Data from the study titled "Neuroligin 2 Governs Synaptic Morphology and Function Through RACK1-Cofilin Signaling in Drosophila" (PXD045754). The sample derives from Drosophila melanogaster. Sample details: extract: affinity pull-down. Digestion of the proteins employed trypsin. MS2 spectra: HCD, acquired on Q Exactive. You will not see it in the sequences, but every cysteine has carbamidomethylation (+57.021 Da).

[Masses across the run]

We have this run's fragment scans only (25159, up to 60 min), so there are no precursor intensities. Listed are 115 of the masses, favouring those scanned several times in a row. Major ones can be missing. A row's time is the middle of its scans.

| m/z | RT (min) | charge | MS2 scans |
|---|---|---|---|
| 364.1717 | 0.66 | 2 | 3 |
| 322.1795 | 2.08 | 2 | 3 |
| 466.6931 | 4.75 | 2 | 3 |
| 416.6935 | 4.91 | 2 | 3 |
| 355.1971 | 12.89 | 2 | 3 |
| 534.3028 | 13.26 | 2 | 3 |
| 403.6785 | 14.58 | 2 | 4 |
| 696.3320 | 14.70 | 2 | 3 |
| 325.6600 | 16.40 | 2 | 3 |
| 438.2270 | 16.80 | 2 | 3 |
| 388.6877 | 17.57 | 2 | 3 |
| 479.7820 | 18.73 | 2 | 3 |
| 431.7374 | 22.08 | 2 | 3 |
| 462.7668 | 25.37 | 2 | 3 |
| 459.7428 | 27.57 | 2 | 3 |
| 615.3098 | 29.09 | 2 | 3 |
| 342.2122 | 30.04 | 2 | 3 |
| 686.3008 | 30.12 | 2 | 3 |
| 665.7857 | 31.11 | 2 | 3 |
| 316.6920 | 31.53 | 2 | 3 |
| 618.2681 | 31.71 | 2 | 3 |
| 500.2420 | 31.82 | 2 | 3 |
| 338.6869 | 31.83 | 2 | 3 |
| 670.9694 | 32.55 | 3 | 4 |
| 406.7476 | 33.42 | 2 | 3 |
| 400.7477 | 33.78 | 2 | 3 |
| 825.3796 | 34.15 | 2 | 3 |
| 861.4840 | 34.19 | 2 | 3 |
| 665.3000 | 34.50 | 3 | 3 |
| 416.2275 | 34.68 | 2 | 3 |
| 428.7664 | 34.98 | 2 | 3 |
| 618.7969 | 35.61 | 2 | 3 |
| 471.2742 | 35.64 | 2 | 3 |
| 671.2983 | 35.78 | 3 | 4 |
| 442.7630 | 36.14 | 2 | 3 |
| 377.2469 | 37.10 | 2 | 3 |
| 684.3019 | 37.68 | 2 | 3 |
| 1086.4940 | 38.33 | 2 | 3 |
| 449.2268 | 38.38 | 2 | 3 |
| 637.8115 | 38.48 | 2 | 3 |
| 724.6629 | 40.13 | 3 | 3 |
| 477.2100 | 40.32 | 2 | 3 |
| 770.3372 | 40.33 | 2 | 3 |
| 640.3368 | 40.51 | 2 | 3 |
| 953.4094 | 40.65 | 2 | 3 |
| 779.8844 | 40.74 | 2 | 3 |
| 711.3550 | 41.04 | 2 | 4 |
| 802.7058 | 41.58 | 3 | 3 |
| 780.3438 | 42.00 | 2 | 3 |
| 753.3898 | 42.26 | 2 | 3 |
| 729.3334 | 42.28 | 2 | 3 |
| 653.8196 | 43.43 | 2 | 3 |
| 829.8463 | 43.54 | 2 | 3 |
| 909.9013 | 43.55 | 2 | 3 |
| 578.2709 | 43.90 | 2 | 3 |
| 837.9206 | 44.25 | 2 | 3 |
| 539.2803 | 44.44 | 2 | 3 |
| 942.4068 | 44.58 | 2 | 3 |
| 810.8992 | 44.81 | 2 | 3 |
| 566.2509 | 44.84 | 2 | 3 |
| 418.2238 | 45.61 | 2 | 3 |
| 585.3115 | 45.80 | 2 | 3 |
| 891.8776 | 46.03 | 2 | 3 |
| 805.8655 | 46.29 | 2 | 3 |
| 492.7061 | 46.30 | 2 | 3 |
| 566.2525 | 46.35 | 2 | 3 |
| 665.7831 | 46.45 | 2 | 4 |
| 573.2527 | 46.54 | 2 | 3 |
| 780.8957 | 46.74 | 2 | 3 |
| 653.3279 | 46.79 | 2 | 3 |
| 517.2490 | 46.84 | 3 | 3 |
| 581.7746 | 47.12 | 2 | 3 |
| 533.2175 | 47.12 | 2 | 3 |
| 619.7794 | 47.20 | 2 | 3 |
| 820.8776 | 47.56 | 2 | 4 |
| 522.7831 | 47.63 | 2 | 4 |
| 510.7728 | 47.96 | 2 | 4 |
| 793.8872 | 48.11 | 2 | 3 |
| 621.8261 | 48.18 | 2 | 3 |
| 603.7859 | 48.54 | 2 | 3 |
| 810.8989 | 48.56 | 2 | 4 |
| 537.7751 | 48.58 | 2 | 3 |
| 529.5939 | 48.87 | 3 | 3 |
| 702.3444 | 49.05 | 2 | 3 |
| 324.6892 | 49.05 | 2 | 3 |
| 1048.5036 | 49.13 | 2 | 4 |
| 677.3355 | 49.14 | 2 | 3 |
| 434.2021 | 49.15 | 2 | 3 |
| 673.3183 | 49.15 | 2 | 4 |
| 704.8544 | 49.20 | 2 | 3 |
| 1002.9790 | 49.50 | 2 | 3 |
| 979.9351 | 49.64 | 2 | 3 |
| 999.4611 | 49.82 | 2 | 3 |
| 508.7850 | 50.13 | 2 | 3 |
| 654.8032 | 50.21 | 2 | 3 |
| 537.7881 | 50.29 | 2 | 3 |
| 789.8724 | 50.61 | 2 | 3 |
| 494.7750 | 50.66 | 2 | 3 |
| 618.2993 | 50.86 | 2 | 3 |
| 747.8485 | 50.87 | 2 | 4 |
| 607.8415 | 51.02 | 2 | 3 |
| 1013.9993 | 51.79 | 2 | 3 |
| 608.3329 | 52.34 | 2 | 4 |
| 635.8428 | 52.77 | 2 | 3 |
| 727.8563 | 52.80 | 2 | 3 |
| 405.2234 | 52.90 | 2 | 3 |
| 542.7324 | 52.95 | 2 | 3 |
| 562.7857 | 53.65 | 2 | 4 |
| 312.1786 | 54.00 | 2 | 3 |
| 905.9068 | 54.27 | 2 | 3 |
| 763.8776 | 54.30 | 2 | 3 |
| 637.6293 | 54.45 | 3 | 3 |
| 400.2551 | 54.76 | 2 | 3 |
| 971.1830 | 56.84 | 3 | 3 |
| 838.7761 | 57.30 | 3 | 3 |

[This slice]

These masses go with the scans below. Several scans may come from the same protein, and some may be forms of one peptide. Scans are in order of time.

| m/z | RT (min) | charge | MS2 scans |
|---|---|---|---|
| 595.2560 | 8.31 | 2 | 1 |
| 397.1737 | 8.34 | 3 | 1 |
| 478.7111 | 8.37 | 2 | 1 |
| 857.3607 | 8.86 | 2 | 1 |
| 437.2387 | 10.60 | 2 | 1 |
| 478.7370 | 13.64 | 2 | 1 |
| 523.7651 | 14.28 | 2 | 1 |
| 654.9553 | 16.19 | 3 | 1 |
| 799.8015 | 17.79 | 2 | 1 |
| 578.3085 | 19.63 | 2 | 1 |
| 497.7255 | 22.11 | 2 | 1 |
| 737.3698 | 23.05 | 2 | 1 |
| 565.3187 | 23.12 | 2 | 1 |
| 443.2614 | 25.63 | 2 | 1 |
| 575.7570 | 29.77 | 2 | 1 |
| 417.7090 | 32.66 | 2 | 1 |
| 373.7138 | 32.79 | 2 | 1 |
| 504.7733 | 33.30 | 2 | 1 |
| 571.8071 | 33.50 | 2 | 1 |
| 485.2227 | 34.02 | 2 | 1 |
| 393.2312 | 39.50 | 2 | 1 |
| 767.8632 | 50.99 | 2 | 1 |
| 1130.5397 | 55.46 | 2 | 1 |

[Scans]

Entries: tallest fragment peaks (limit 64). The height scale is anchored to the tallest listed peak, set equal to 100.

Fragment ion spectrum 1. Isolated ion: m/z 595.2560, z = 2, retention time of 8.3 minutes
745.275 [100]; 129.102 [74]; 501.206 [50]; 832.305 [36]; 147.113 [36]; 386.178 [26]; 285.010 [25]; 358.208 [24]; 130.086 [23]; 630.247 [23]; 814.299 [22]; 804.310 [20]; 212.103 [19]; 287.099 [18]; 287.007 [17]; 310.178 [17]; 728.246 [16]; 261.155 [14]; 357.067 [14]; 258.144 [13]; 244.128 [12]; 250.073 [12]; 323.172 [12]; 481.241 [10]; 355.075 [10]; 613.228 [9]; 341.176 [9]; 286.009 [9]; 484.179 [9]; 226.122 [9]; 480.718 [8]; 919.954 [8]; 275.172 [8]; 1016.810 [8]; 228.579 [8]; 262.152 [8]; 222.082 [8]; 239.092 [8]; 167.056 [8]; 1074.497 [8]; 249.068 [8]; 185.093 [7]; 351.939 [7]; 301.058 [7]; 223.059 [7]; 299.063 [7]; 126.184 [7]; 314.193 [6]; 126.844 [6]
Marked peaks:
y1	147.11
y2	261.16
y3	358.21
b3	386.18
b4	501.21
b5	630.25
b6	745.28
b7	832.31
y1-H2O	129.10
y1-NH3	130.09
y2-NH3	244.13
b4-NH3	484.18
b6-NH3	728.25
b7-H2O	814.30
a7	804.31
internal SP	185.09
internal PN	212.10
Assignment: RNDDEDSPNK - high
Source protein: Large ribosomal subunit protein eL31 (RpL31, Q9V597)

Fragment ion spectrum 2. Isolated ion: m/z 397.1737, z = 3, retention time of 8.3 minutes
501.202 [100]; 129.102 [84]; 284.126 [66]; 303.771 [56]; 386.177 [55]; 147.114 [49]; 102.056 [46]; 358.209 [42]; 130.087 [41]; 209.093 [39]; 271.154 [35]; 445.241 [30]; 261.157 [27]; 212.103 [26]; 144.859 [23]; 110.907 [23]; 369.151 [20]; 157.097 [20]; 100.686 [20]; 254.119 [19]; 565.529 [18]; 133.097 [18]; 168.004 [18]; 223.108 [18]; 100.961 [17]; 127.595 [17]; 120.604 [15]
The same neutral mass as scan 1, in a different charge state and at about the same time. The peaks in common include scan 1's b3, b4, y1, y2 and y3.
Marked peaks:
y1	147.11
y2	261.16
y3	358.21
y4	445.24
b2	271.15
b3	386.18
b4	501.20
y1-H2O	129.10
y1-NH3	130.09
b3-NH3	369.15
internal PN	212.10
immonium E	102.06
Assignment: RNDDEDSPNK - high
Source protein: Large ribosomal subunit protein eL31 (RpL31, Q9V597)

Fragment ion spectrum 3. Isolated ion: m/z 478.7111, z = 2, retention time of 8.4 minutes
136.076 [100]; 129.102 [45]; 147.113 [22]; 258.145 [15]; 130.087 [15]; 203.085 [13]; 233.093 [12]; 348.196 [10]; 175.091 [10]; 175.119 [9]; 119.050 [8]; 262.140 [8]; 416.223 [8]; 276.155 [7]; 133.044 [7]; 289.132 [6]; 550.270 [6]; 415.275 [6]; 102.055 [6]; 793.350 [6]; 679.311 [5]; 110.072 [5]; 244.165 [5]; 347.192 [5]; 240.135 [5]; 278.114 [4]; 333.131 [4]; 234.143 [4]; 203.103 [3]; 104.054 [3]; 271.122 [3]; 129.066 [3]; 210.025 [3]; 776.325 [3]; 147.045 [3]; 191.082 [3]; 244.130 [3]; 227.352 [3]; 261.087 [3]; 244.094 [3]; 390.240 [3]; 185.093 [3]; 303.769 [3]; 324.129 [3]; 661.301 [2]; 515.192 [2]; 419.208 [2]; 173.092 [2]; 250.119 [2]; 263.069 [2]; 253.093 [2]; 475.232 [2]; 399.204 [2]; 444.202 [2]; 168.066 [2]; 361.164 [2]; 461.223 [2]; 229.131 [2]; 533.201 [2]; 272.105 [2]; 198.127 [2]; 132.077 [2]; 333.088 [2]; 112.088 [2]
Marked peaks:
y1	147.11
y2	262.14
y3	390.24
y4	550.27
y5	679.31
y6	793.35
b2	278.11
y1-H2O	129.10
y1-NH3	130.09
y2-H2O	244.13
y5-H2O	661.30
y6-NH3	776.33
b2-NH3	261.09
a2	250.12
internal NE	244.09
internal CK	289.13
internal ECKD	533.20
immonium E	102.06
immonium C(cam)	133.04
immonium Y	136.08
Assignment: YNECKDK - high
Source protein: Elongation factor 1 alpha-like factor (eRF3, P91944)

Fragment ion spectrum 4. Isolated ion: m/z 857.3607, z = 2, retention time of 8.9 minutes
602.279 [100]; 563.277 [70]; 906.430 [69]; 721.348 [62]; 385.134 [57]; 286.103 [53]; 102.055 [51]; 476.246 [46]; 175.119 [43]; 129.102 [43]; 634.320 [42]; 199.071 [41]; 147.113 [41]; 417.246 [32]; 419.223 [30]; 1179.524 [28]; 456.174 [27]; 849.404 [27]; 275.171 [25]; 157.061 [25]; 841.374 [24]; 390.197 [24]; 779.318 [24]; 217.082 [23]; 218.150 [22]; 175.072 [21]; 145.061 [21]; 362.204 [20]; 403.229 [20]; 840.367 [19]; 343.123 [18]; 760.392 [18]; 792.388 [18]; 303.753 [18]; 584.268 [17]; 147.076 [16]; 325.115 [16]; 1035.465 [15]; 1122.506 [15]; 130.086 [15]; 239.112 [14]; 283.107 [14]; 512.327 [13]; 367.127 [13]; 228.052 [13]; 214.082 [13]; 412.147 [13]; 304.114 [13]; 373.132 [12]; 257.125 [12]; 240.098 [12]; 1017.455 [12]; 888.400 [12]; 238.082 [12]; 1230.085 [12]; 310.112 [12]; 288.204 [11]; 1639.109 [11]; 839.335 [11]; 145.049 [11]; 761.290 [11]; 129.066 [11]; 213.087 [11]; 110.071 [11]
Marked peaks:
y1	147.11
y2	218.15
y3	275.17
y4	362.20
y5	419.22
y6	476.25
y7	563.28
y8	634.32
y9	721.35
y10	792.39
y11	849.40
y12	906.43
y13	1035.47
y14	1122.51
y15	1179.52
b2	175.07
b3	304.11
y1-H2O	129.10
y1-NH3	130.09
y13-H2O	1017.46
b2-H2O	157.06
b3-H2O	286.10
b4-H2O	373.13
a2	147.08
internal GA	129.07
internal SG	145.06
internal SE-H2O	199.07
internal SE	217.08
immonium E	102.06
Assignment: SSESGSGSEGGASASGGSGAK - high
Source protein: Caseinolytic protease chaperone subunit, isoform C (ClpX, A0A0B4LID7)

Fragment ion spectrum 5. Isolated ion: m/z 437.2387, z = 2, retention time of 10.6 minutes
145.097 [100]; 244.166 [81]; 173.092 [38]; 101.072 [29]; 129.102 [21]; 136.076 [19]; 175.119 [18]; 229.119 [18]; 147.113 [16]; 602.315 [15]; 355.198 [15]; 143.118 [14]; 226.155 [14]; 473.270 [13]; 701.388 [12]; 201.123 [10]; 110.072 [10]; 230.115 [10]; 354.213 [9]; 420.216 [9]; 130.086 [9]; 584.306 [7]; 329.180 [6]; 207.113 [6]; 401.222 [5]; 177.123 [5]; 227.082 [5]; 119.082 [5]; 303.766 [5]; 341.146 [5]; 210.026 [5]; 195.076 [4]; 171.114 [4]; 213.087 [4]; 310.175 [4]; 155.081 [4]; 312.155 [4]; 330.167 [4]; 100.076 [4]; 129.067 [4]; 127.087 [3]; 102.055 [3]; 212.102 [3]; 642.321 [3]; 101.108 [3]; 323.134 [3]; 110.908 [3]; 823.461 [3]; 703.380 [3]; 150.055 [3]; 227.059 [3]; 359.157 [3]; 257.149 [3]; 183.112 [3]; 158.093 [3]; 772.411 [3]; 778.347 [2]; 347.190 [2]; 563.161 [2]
Marked peaks:
y1	147.11
y2	244.17
y4	473.27
y5	602.32
y6	701.39
y7	772.41
b2	173.09
y1-H2O	129.10
y1-NH3	130.09
y2-H2O	226.16
y3-H2O	354.21
y3-NH3	355.20
y5-H2O	584.31
b2-H2O	155.08
a2	145.10
internal AV-CO	143.12
internal AV	171.11
internal VE-CO	201.12
internal TQ-H2O	212.10
internal VE	229.12
internal TQ	230.12
internal VET-H2O	312.16
internal VET	330.17
internal ETQ-H2O	341.15
internal ETQ	359.16
immonium Q	101.07
immonium K	101.11
immonium E	102.06
Assignment: TAVETQPK - high
Source protein: Multifunctional fusion protein (P5CDh1, Q8T3P0)

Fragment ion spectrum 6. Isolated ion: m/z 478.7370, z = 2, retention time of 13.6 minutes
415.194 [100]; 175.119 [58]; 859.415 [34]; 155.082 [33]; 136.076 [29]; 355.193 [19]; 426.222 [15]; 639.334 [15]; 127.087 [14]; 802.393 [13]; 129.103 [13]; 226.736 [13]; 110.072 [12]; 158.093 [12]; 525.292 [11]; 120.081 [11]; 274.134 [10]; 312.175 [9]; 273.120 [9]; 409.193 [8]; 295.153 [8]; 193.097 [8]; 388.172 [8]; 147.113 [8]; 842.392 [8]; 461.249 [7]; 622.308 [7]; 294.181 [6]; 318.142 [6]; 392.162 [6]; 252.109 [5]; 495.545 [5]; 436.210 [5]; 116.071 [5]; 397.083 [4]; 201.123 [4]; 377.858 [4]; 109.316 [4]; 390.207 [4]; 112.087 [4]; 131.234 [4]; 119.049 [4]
Marked peaks:
y1	175.12
y2	312.18
y3	426.22
y4	525.29
y5	639.33
y6	802.39
y7	859.42
b2	155.08
b3	318.14
y1-NH3	158.09
y2-NH3	295.15
y3-NH3	409.19
y5-NH3	622.31
y7-NH3	842.39
a2	127.09
internal NH	252.11
immonium H	110.07
immonium R-NH3	112.09
immonium Y	136.08
Assignment: PGYNVNHR - high
Source protein: Large ribosomal subunit protein uL5 (RpL11, P46222)

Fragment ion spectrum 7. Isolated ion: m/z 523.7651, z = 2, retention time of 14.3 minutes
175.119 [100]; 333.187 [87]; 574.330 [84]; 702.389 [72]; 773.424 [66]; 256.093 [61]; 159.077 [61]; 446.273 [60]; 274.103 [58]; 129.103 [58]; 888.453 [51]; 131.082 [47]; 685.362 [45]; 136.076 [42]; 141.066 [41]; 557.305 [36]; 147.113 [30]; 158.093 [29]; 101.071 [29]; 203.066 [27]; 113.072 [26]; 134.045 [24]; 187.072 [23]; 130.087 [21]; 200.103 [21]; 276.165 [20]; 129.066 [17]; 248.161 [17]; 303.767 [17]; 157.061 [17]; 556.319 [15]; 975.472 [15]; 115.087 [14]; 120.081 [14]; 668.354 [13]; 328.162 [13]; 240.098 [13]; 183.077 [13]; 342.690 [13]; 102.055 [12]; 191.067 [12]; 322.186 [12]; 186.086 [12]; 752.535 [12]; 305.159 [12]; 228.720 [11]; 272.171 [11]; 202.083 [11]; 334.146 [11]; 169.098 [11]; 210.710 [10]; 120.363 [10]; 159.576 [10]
Marked peaks:
y1	175.12
y2	276.17
y3	333.19
y4	446.27
y5	574.33
y6	702.39
y7	773.42
y8	888.45
b2	159.08
b3	274.10
y1-NH3	158.09
y5-H2O	556.32
y5-NH3	557.31
y6-NH3	685.36
y6-H2O²⁺	342.69
b2-H2O	141.07
b3-H2O	256.09
a2	131.08
internal DA	187.07
internal AQ	200.10
internal SD	203.07
internal AQQ	328.16
immonium Q	101.07
Assignment: ASDAQQLGTR - high
Source protein: LP13643p (casp-RB, F0JAP4)

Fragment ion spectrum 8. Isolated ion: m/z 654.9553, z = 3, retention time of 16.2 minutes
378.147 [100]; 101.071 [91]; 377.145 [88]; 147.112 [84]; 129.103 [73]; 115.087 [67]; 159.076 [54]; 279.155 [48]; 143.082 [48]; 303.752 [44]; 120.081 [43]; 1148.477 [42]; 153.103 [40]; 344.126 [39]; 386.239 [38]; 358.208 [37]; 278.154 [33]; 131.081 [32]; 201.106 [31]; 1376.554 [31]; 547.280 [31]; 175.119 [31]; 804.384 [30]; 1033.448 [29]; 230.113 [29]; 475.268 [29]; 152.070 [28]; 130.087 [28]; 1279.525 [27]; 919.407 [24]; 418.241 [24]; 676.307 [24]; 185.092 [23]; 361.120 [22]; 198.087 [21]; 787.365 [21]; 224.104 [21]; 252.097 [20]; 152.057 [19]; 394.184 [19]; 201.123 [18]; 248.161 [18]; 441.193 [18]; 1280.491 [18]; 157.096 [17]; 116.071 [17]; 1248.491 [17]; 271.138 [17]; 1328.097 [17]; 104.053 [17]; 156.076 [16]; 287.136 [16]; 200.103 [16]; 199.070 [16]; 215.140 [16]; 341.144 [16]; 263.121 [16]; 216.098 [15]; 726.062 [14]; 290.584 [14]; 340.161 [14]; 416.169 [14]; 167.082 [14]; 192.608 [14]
Marked peaks:
y1	147.11
y3	418.24
y4	547.28
y6	804.38
y7	919.41
y8	1033.45
y9	1148.48
y10	1279.53
y11	1376.55
b2	143.08
b3	271.14
y1-H2O	129.10
y1-NH3	130.09
y6-NH3	787.37
y6-NH3²⁺	394.18
b4-H2O	340.16
b4-NH3	341.14
a2	115.09
internal SAA	230.11
internal AQS	287.14
internal PMD	344.13
immonium Q	101.07
immonium M	104.05
Assignment: AAQSAASPMDNDQEERDK - high
Source protein: Caseinolytic protease chaperone subunit, isoform C (ClpX, A0A0B4LID7)

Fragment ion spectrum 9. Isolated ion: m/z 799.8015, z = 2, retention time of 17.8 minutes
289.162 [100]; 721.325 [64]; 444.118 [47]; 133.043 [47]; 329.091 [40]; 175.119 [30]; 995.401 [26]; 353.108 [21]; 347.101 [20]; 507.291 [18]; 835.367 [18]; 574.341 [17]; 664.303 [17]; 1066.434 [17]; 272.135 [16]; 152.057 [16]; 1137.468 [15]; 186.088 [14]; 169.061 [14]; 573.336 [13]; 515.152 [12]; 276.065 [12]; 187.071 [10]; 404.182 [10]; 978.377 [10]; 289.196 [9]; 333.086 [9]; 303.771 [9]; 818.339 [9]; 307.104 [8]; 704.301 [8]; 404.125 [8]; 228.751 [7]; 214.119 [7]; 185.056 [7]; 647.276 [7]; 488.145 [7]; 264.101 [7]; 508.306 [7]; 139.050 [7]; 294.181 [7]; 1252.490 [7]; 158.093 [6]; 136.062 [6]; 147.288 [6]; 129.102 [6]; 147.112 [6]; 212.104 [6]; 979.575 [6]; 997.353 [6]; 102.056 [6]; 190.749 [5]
Marked peaks:
y1	175.12
y2	289.16
y5	664.30
y6	721.33
y7	835.37
y8	995.40
y9	1066.43
y10	1137.47
y11	1252.49
b2	187.07
b3	347.10
y1-NH3	158.09
y2-NH3	272.14
y5-NH3	647.28
y6-NH3	704.30
y7-NH3	818.34
y8-NH3	978.38
b2-H2O	169.06
b3-H2O	329.09
b4-H2O	444.12
b5-H2O	515.15
a1	102.06
internal CD	276.07
internal GCD	333.09
internal GCDA	404.13
immonium C(cam)	133.04
Assignment: EGCDAACNGPYDNR - high
Source protein: LD36566p (CG1532, Q7K0S8)

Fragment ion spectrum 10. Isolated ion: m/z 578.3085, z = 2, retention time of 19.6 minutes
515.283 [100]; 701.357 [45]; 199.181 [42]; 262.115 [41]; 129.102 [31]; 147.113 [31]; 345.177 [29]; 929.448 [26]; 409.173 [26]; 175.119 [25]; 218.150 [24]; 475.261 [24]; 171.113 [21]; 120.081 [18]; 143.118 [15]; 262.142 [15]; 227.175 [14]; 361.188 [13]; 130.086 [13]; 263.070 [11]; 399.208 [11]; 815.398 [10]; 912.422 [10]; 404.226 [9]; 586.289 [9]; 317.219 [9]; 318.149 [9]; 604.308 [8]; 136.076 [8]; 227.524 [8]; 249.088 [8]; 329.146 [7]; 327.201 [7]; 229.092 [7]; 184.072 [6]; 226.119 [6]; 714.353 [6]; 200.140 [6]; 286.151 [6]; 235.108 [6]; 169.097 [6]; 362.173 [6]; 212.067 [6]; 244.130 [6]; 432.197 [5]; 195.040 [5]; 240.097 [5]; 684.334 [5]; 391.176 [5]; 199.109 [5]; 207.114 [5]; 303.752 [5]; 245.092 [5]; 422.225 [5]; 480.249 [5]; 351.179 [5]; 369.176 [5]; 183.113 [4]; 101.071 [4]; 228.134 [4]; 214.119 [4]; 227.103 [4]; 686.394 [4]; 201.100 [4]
Marked peaks:
y1	175.12
y3	404.23
y4	475.26
y5	604.31
y6	701.36
y6²⁺	351.18
y7	815.40
y8	929.45
b2	227.18
y2-NH3	286.15
y5-H2O	586.29
y6-NH3	684.33
y8-NH3	912.42
a2	199.18
immonium Q	101.07
Assignment: IINNPEATQR - high
Source protein: GM04645p (Ugt302C1, Q9VGT3)

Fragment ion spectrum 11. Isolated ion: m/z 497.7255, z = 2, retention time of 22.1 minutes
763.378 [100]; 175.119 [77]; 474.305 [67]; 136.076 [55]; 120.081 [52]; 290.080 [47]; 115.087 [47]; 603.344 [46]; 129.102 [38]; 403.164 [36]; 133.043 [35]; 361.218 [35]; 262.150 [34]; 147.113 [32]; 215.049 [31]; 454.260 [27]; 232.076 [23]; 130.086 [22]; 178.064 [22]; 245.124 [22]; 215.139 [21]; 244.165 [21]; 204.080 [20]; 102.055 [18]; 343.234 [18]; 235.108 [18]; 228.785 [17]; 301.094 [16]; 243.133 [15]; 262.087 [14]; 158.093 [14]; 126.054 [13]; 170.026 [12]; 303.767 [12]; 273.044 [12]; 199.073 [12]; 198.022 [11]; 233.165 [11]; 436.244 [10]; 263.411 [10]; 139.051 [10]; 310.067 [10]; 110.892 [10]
Marked peaks:
y1	175.12
y2	262.15
y3	361.22
y4	474.31
y5	603.34
y6	763.38
b2	232.08
y1-NH3	158.09
y2-NH3	245.12
a2	204.08
internal CEL	403.16
immonium E	102.06
immonium C(cam)	133.04
Assignment: ACCELVSR - high
Source protein: Purine nucleoside phosphorylase (CG16760, M9PE19)

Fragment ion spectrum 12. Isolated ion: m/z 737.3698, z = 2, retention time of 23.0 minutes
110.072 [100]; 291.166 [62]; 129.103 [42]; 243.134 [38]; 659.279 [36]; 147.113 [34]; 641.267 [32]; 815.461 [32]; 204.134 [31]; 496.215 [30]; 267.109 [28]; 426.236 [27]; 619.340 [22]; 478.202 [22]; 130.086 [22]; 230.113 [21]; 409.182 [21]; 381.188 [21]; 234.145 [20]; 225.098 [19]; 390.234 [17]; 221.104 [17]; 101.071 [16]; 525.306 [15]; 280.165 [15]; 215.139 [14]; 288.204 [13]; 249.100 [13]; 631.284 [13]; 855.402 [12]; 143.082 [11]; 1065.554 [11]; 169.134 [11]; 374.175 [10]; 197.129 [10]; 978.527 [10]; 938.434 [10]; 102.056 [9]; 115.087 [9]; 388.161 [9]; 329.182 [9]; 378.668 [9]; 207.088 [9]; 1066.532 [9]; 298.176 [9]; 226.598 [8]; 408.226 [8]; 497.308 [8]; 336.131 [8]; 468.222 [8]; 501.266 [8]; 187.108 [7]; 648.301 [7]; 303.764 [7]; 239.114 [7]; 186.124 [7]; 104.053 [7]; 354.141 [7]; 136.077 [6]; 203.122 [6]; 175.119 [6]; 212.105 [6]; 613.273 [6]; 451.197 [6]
Marked peaks:
y1	147.11
y2	204.13
y3	291.17
y4	390.23
y6	619.34
y8	815.46
y9	978.53
y10	1065.55
b2	143.08
b4	409.18
b5	496.22
b6	659.28
b7²⁺	378.67
b8	855.40
y1-H2O	129.10
y1-NH3	130.09
y2-H2O	186.12
y2-NH3	187.11
y5-NH3	501.27
b5-H2O	478.20
b6-H2O	641.27
b9-H2O	938.43
a2	115.09
a4	381.19
a5	468.22
a6	631.28
internal PV-CO	169.13
internal PV	197.13
internal HS-H2O	207.09
internal TQ-H2O	212.11
internal HS	225.10
internal TQ	230.11
internal EH-CO	239.11
internal EH-H2O	249.10
internal EH	267.11
internal PVT-H2O	280.17
internal PVT	298.18
internal VTQ	329.18
internal EHS-H2O	336.13
internal EHS	354.14
internal HSY	388.16
internal PVTQ	426.24
internal PVTQV	525.31
immonium Q	101.07
immonium E	102.06
immonium H	110.07
immonium Y	136.08
Assignment: AAEHSYPVTQVSGK - high
Source protein: LD36566p (CG1532, Q7K0S8)

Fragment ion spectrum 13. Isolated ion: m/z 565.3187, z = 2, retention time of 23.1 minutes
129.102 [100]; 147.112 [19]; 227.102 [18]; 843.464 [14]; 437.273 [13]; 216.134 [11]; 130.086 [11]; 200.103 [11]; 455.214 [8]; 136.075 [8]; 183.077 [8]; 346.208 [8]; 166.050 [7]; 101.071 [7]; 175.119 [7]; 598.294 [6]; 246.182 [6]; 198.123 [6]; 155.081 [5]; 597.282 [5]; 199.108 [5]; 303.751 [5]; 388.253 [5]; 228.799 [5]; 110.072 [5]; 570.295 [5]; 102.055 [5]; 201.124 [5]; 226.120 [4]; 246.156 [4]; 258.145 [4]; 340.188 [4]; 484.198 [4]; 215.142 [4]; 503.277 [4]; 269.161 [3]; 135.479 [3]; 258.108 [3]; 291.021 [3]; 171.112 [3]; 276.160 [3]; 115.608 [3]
Marked peaks: nothing assigned
Assignment: unknown

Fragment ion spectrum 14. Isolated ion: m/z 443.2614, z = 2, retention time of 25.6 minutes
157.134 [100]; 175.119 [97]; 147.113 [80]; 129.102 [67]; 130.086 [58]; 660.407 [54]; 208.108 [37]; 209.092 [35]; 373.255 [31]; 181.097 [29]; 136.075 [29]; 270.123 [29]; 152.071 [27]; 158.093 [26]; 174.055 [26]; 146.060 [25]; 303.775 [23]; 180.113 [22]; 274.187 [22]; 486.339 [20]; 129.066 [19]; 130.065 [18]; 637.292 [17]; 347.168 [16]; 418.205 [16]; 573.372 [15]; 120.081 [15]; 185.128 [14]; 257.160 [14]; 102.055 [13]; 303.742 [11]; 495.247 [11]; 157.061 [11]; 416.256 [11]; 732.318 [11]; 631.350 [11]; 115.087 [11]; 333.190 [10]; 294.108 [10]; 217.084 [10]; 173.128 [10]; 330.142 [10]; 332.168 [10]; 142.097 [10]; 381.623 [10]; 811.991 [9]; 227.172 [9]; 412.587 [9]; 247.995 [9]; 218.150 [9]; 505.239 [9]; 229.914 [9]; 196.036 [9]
Marked peaks:
y1	175.12
y2	274.19
y3	373.26
y4	486.34
y5	573.37
y6	660.41
y1-NH3	158.09
y2-NH3	257.16
b2-H2O	208.11
b2-NH3	209.09
Assignment: QPSSIVVR - high
Source protein: Phenoloxidase-activating factor 2 (Sph35, Q86PE8)

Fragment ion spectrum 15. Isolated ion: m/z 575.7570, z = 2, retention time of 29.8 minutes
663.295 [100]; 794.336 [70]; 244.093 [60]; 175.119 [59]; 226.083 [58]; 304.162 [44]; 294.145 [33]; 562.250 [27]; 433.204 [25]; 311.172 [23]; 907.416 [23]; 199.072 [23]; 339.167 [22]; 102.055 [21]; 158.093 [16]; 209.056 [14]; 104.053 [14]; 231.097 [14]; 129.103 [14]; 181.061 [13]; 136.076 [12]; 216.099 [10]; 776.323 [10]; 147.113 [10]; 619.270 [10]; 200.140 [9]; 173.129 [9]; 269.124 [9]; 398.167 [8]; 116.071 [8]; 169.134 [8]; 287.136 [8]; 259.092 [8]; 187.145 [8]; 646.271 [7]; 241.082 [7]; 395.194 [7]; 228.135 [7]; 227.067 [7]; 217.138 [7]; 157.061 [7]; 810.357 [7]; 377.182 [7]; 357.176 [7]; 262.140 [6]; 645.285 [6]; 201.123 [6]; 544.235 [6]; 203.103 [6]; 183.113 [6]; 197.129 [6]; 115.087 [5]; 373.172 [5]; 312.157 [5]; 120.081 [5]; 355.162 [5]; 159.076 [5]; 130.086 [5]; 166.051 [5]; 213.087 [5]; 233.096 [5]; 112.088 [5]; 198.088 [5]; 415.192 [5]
Marked peaks:
y1	175.12
y2	304.16
y3	433.20
y4	562.25
y5	663.30
y6	794.34
y7	907.42
b2	244.09
b3	357.18
y1-NH3	158.09
y2-NH3	287.14
y3-H2O	415.19
y4-H2O	544.24
y5-H2O	645.29
y5-NH3	646.27
y6-H2O	776.32
b2-H2O	226.08
b2-NH3	227.07
b3-H2O	339.17
a1	102.06
a2	216.10
internal NL-CO	200.14
internal TE-CO	203.10
internal TE-H2O	213.09
internal NL	228.14
internal TE	231.10
internal MT	233.10
internal EE-H2O	241.08
internal EE	259.09
immonium M	104.05
immonium R-NH3	112.09
Assignment: ENLMTEEER - high
Source protein: Ran-binding proteins 9/10 homolog (RanBPM, Q4Z8K6)

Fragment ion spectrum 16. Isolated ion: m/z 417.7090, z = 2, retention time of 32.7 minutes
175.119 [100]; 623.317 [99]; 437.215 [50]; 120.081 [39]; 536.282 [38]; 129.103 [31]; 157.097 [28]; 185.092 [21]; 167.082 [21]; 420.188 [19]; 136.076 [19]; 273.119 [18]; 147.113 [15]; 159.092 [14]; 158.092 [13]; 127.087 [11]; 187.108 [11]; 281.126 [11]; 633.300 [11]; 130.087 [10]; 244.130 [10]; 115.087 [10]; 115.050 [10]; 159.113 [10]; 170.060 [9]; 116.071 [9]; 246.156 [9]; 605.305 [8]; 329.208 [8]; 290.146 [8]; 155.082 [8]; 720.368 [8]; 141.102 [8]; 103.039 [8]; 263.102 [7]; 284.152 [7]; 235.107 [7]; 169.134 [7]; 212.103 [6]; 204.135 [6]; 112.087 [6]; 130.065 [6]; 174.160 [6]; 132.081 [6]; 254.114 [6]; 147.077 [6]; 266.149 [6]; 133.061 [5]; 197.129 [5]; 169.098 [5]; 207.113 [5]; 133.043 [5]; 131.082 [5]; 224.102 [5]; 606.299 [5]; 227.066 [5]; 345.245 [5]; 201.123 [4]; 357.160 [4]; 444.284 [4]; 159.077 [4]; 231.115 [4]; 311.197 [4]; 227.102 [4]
Marked peaks:
y1	175.12
y2	290.15
y3	437.22
y4	536.28
y5	623.32
y6	720.37
b2	115.05
b3	212.10
y1-NH3	158.09
y2-NH3	273.12
y3-NH3	420.19
y5-H2O	605.31
b4-H2O	281.13
internal GP-CO	127.09
internal GP	155.08
internal PS-CO	157.10
internal SV-CO	159.11
internal PS-H2O	167.08
internal SV-H2O	169.10
internal PS	185.09
internal SV	187.11
internal FD-CO	235.11
internal FD	263.10
immonium R-NH3	112.09
immonium F	120.08
Assignment: GGPSVFDR - high
Source protein: Mf5 protein (Mf, Q9VFC7)

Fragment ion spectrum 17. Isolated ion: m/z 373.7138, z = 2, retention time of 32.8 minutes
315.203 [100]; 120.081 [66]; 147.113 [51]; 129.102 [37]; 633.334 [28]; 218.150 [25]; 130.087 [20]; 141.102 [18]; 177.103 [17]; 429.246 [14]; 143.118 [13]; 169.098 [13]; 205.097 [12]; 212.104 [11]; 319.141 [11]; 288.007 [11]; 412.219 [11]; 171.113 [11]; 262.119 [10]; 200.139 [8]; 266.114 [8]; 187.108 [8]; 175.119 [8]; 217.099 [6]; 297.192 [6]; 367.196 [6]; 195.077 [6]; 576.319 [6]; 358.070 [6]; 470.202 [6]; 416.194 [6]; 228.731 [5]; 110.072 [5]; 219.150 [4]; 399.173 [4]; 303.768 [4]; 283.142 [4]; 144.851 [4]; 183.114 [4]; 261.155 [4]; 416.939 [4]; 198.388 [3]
Marked peaks:
y1	147.11
y2	218.15
y3	315.20
y4	429.25
y5	576.32
y6	633.33
b2	171.11
y1-H2O	129.10
y1-NH3	130.09
y2-H2O	200.14
y3-H2O	297.19
y4-NH3	412.22
a2	143.12
internal PA-CO	141.10
internal PA	169.10
internal GF-CO	177.10
internal GF	205.10
internal NP	212.10
internal FN	262.12
internal NPA	283.14
internal GFN	319.14
internal GFNP	416.19
immonium F	120.08
Assignment: LGFNPAK - high
Source protein: Elongation factor 1 alpha-like factor (eRF3, P91944)

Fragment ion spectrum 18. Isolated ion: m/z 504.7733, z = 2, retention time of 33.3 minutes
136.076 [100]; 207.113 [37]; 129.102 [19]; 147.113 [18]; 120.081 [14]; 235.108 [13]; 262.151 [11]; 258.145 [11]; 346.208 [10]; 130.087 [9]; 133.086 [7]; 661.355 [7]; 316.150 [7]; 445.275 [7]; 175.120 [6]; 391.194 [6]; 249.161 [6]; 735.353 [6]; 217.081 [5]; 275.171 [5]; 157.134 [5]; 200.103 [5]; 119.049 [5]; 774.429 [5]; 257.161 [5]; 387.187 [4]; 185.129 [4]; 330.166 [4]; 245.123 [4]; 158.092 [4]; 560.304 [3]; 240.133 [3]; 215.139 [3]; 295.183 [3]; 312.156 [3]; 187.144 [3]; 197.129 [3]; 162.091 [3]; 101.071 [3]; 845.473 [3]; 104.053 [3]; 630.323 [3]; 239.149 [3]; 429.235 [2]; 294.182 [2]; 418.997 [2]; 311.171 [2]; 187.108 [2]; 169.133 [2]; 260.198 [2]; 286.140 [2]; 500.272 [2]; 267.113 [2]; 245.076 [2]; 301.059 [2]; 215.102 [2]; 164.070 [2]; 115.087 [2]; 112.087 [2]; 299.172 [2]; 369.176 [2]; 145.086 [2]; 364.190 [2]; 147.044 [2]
Marked peaks:
y1	147.11
y2	275.17
y3	346.21
y4	445.28
y5	560.30
y6	661.36
y7	774.43
y8	845.47
b2	235.11
y1-H2O	129.10
y1-NH3	130.09
y2-H2O	257.16
y2-NH3	258.15
a2	207.11
internal AL-CO	157.13
internal AL	185.13
internal DV-CO	187.11
internal LT-CO	187.14
internal LT-H2O	197.13
internal AQ	200.10
internal DV	215.10
internal LT	215.14
internal TD	217.08
internal DVA	286.14
internal VAQ	299.17
internal LTD-H2O	312.16
internal TDV	316.15
internal LTD	330.17
internal TDVA	387.19
internal LTDV	429.24
immonium Q	101.07
immonium Y	136.08
Assignment: YALTDVAQK - high
Source protein: Secretory 16, isoform I (Sec16, X2JEM2)

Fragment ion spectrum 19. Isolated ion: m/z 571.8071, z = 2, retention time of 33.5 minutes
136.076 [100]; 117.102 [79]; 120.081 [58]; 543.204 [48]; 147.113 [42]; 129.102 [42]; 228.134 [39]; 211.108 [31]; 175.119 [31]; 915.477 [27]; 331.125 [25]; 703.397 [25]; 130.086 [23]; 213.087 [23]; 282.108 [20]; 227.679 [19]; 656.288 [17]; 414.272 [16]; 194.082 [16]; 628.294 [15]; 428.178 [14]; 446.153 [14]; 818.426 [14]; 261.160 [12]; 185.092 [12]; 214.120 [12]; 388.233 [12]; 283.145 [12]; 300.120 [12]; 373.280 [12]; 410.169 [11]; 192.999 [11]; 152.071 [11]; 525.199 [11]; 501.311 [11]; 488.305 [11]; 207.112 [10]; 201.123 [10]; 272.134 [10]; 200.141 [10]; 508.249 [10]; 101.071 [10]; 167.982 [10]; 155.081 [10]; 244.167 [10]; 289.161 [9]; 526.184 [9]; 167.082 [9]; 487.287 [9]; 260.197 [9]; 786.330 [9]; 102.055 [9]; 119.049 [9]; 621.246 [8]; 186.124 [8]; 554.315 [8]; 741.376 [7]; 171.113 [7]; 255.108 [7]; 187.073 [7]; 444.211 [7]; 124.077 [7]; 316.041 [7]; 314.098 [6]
Marked peaks:
y1	147.11
y2	260.20
y3	373.28
y4	488.31
y6	703.40
y7	818.43
y8	915.48
b2	228.13
y1-H2O	129.10
y1-NH3	130.09
b2-NH3	211.11
a2	200.14
internal PDS-H2O	282.11
internal PDS	300.12
internal DSQ	331.13
internal QPDS	428.18
internal SQDL	444.21
internal DSQD	446.15
internal PDSQD	543.20
internal PDSQDL	656.29
immonium Q	101.07
Assignment: VQPDSQDLLK - high
Source protein: asparagine--tRNA ligase (AsnRS-m, Q7JZR5)

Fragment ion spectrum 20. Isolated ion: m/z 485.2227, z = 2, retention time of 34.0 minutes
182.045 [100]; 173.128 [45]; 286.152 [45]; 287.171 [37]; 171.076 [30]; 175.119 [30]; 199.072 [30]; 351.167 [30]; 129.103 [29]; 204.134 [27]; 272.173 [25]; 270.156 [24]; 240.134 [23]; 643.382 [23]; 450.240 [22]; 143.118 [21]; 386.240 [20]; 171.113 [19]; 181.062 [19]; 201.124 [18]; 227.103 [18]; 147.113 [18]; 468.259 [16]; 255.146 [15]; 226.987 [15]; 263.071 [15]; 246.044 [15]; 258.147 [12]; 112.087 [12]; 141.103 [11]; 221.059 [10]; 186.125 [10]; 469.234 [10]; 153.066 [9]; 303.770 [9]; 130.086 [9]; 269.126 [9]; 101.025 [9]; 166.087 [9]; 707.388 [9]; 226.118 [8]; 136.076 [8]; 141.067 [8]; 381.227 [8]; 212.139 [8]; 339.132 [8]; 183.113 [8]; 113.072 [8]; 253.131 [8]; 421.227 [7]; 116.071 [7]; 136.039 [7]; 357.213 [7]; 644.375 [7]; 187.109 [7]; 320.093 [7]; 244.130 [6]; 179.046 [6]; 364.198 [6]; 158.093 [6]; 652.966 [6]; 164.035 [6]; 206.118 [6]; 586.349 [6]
Marked peaks:
y1	147.11
y2	204.13
y3	351.17
y4	450.24
y7	707.39
b2	263.07
b3	320.09
y1-H2O	129.10
y1-NH3	130.09
y2-H2O	186.13
y2-NH3	187.11
y3-CH4SO	287.17
y4-CH4SO	386.24
y7-CH4SO	643.38
b2-CH4SO	199.07
Assignment: DM(+15.99)GTVVM(+15.99)GK - fairly high
Source protein: Elongation factor 1 alpha-like factor (eRF3, P91944)

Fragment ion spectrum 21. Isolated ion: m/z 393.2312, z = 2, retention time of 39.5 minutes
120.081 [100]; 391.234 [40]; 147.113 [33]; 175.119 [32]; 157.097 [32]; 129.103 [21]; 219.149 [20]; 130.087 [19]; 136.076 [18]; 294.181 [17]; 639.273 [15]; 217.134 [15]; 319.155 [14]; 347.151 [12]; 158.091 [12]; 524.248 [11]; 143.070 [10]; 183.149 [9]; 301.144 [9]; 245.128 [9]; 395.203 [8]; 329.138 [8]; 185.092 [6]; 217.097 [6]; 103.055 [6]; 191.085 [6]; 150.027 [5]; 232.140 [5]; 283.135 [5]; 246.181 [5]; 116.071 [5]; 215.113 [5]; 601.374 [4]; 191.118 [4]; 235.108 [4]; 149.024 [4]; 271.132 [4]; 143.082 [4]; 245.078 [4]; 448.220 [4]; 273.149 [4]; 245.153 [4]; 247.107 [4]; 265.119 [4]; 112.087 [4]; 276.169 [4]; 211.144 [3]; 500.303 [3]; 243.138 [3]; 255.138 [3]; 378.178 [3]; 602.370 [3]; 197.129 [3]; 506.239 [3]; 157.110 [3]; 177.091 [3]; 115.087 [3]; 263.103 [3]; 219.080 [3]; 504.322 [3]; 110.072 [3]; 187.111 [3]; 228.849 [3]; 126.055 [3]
Marked peaks:
y1	147.11
y2	294.18
y3	391.23
y4	504.32
y5	601.37
b2	185.09
y1-H2O	129.10
y1-NH3	130.09
y2-H2O	276.17
a2	157.10
internal PI-CO	183.15
internal PI	211.14
internal PF-CO	217.13
internal PF	245.13
immonium F	120.08
Assignment: SPPIPFK - fairly high
Source protein: Putative inorganic phosphate cotransporter (Picot, Q9V7S5)

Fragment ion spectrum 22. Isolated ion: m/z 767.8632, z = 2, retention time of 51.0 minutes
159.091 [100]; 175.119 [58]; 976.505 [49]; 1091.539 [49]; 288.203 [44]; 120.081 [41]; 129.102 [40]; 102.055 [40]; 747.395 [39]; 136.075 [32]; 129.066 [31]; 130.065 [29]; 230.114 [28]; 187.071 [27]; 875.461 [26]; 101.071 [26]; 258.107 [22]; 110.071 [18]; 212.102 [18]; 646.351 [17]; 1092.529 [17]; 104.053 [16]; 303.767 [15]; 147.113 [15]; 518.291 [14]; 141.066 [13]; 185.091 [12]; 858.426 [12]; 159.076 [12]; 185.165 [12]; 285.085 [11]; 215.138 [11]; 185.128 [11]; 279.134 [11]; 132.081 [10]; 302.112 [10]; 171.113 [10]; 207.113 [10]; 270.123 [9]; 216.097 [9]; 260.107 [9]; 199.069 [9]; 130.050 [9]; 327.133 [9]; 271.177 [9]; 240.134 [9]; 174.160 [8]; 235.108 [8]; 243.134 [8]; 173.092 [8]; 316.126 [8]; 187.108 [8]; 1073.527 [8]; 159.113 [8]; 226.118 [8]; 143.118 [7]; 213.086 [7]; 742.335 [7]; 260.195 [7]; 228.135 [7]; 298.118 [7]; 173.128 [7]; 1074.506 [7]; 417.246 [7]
Marked peaks:
y1	175.12
y2	288.20
y3	417.25
y4	518.29
y5	646.35
y6	747.40
y7	875.46
y8	976.51
y9	1091.54
b2	129.07
b3	258.11
y2-NH3	271.18
y7-NH3	858.43
y9-H2O	1073.53
y9-NH3	1074.51
a2	101.07
a3	230.11
internal GE-CO	159.08
internal GE	187.07
internal EI-CO	215.14
internal EI	243.13
internal EW-H2O	298.12
internal WD	302.11
internal EW	316.13
immonium E	102.06
immonium W	159.09
Assignment: AGEWDTQTQTEIR - high
Source protein: Phenoloxidase-activating factor 2 (Sph35, Q86PE8)

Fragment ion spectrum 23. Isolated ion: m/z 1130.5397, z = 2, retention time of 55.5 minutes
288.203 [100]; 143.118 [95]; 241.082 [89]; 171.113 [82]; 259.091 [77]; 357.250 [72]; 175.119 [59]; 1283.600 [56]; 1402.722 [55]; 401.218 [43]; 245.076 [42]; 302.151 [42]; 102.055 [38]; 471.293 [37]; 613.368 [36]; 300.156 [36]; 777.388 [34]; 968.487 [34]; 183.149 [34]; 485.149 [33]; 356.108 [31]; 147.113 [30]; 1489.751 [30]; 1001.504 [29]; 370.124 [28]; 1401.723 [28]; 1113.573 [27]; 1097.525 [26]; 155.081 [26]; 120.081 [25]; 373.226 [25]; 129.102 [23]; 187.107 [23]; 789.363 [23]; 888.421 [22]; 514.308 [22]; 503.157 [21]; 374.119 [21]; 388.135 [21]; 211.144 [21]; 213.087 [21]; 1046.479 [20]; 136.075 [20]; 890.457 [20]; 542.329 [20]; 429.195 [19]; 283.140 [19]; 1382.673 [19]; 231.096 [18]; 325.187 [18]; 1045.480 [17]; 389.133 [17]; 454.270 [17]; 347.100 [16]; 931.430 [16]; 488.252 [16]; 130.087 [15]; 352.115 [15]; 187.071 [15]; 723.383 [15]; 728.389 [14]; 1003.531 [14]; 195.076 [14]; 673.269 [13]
Marked peaks:
y1	147.11
y3	357.25
y4	471.29
y5	542.33
y6	613.37
y7	728.39
y8	888.42
y9	1001.50
y13	1401.72
y19²⁺	1045.48
b2	171.11
b3	300.16
b4	429.20
b6	673.27
y1-H2O	129.10
y1-NH3	130.09
y4-NH3	454.27
a2	143.12
internal ANP	283.14
internal PGF	302.15
internal NPI	325.19
internal CDA	347.10
internal EED-H2O	356.11
internal EEE-H2O	370.12
internal EED	374.12
internal EEE	388.14
internal PGFV	401.22
immonium E	102.06
immonium F	120.08
Assignment: GIEEEDVSPGFVLCDAANPIK - high
Source protein: Elongation factor 1 alpha-like factor (eRF3, P91944)

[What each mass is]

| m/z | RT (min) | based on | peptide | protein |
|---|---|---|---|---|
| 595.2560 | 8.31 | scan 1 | RNDDEDSPNK | RpL31 |
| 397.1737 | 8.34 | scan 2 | RNDDEDSPNK | RpL31 |
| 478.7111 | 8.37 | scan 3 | YNECKDK | eRF3 |
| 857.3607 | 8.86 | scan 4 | SSESGSGSEGGASASGGSGAK | ClpX |
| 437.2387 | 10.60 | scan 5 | TAVETQPK | P5CDh1 |
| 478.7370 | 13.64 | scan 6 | PGYNVNHR | RpL11 |
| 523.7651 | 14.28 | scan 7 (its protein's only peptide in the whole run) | ASDAQQLGTR | casp-RB (rests on one peptide) |
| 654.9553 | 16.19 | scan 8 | AAQSAASPMDNDQEERDK | ClpX |
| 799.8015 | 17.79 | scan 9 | EGCDAACNGPYDNR | LD36566p (Q7K0S8) |
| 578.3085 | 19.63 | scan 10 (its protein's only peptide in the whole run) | IINNPEATQR | Ugt302C1 (rests on one peptide) |
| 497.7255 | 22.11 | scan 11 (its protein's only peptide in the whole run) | ACCELVSR | Purine nucleoside phosphorylase (M9PE19) (rests on one peptide) |
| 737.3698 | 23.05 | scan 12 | AAEHSYPVTQVSGK | LD36566p (Q7K0S8) |
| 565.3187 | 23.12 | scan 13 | unknown | - |
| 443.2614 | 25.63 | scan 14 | QPSSIVVR | Sph35 |
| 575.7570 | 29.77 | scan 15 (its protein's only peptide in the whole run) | ENLMTEEER | RanBPM (rests on one peptide) |
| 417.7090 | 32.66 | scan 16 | GGPSVFDR | Mf5 protein (Q9VFC7) |
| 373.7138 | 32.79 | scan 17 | LGFNPAK | eRF3 |
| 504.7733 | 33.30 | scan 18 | YALTDVAQK | Sec16 |
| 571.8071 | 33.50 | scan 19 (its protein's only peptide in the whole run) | VQPDSQDLLK | AsnRS-m (rests on one peptide) |
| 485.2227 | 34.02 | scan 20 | DM(+15.99)GTVVM(+15.99)GK | eRF3 |
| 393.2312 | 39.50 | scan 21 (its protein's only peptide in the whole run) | SPPIPFK | Picot (rests on one peptide) |
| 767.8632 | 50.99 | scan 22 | AGEWDTQTQTEIR | Sph35 |
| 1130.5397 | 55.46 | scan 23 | GIEEEDVSPGFVLCDAANPIK | eRF3 |

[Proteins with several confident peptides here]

- Scans 3, 17, 20 and 23: 4 peptides of Elongation factor 1 alpha-like factor (eRF3, P91944). These scans cover residues 355-361, 369-375, 435-443 and 491-511 of its 619 residues.
- Scans 4 and 8: 2 peptides of Caseinolytic protease chaperone subunit, isoform C (ClpX, A0A0B4LID7). These scans cover residues 88-108 and 495-512 of its 679 residues.
- Scans 9 and 12: 2 peptides of LD36566p (CG1532, Q7K0S8). These scans cover residues 46-59 and 107-120 of its 293 residues.
- Scans 14 and 22: 2 peptides of Phenoloxidase-activating factor 2 (Sph35, Q86PE8). These scans cover residues 199-219 of its 406 residues.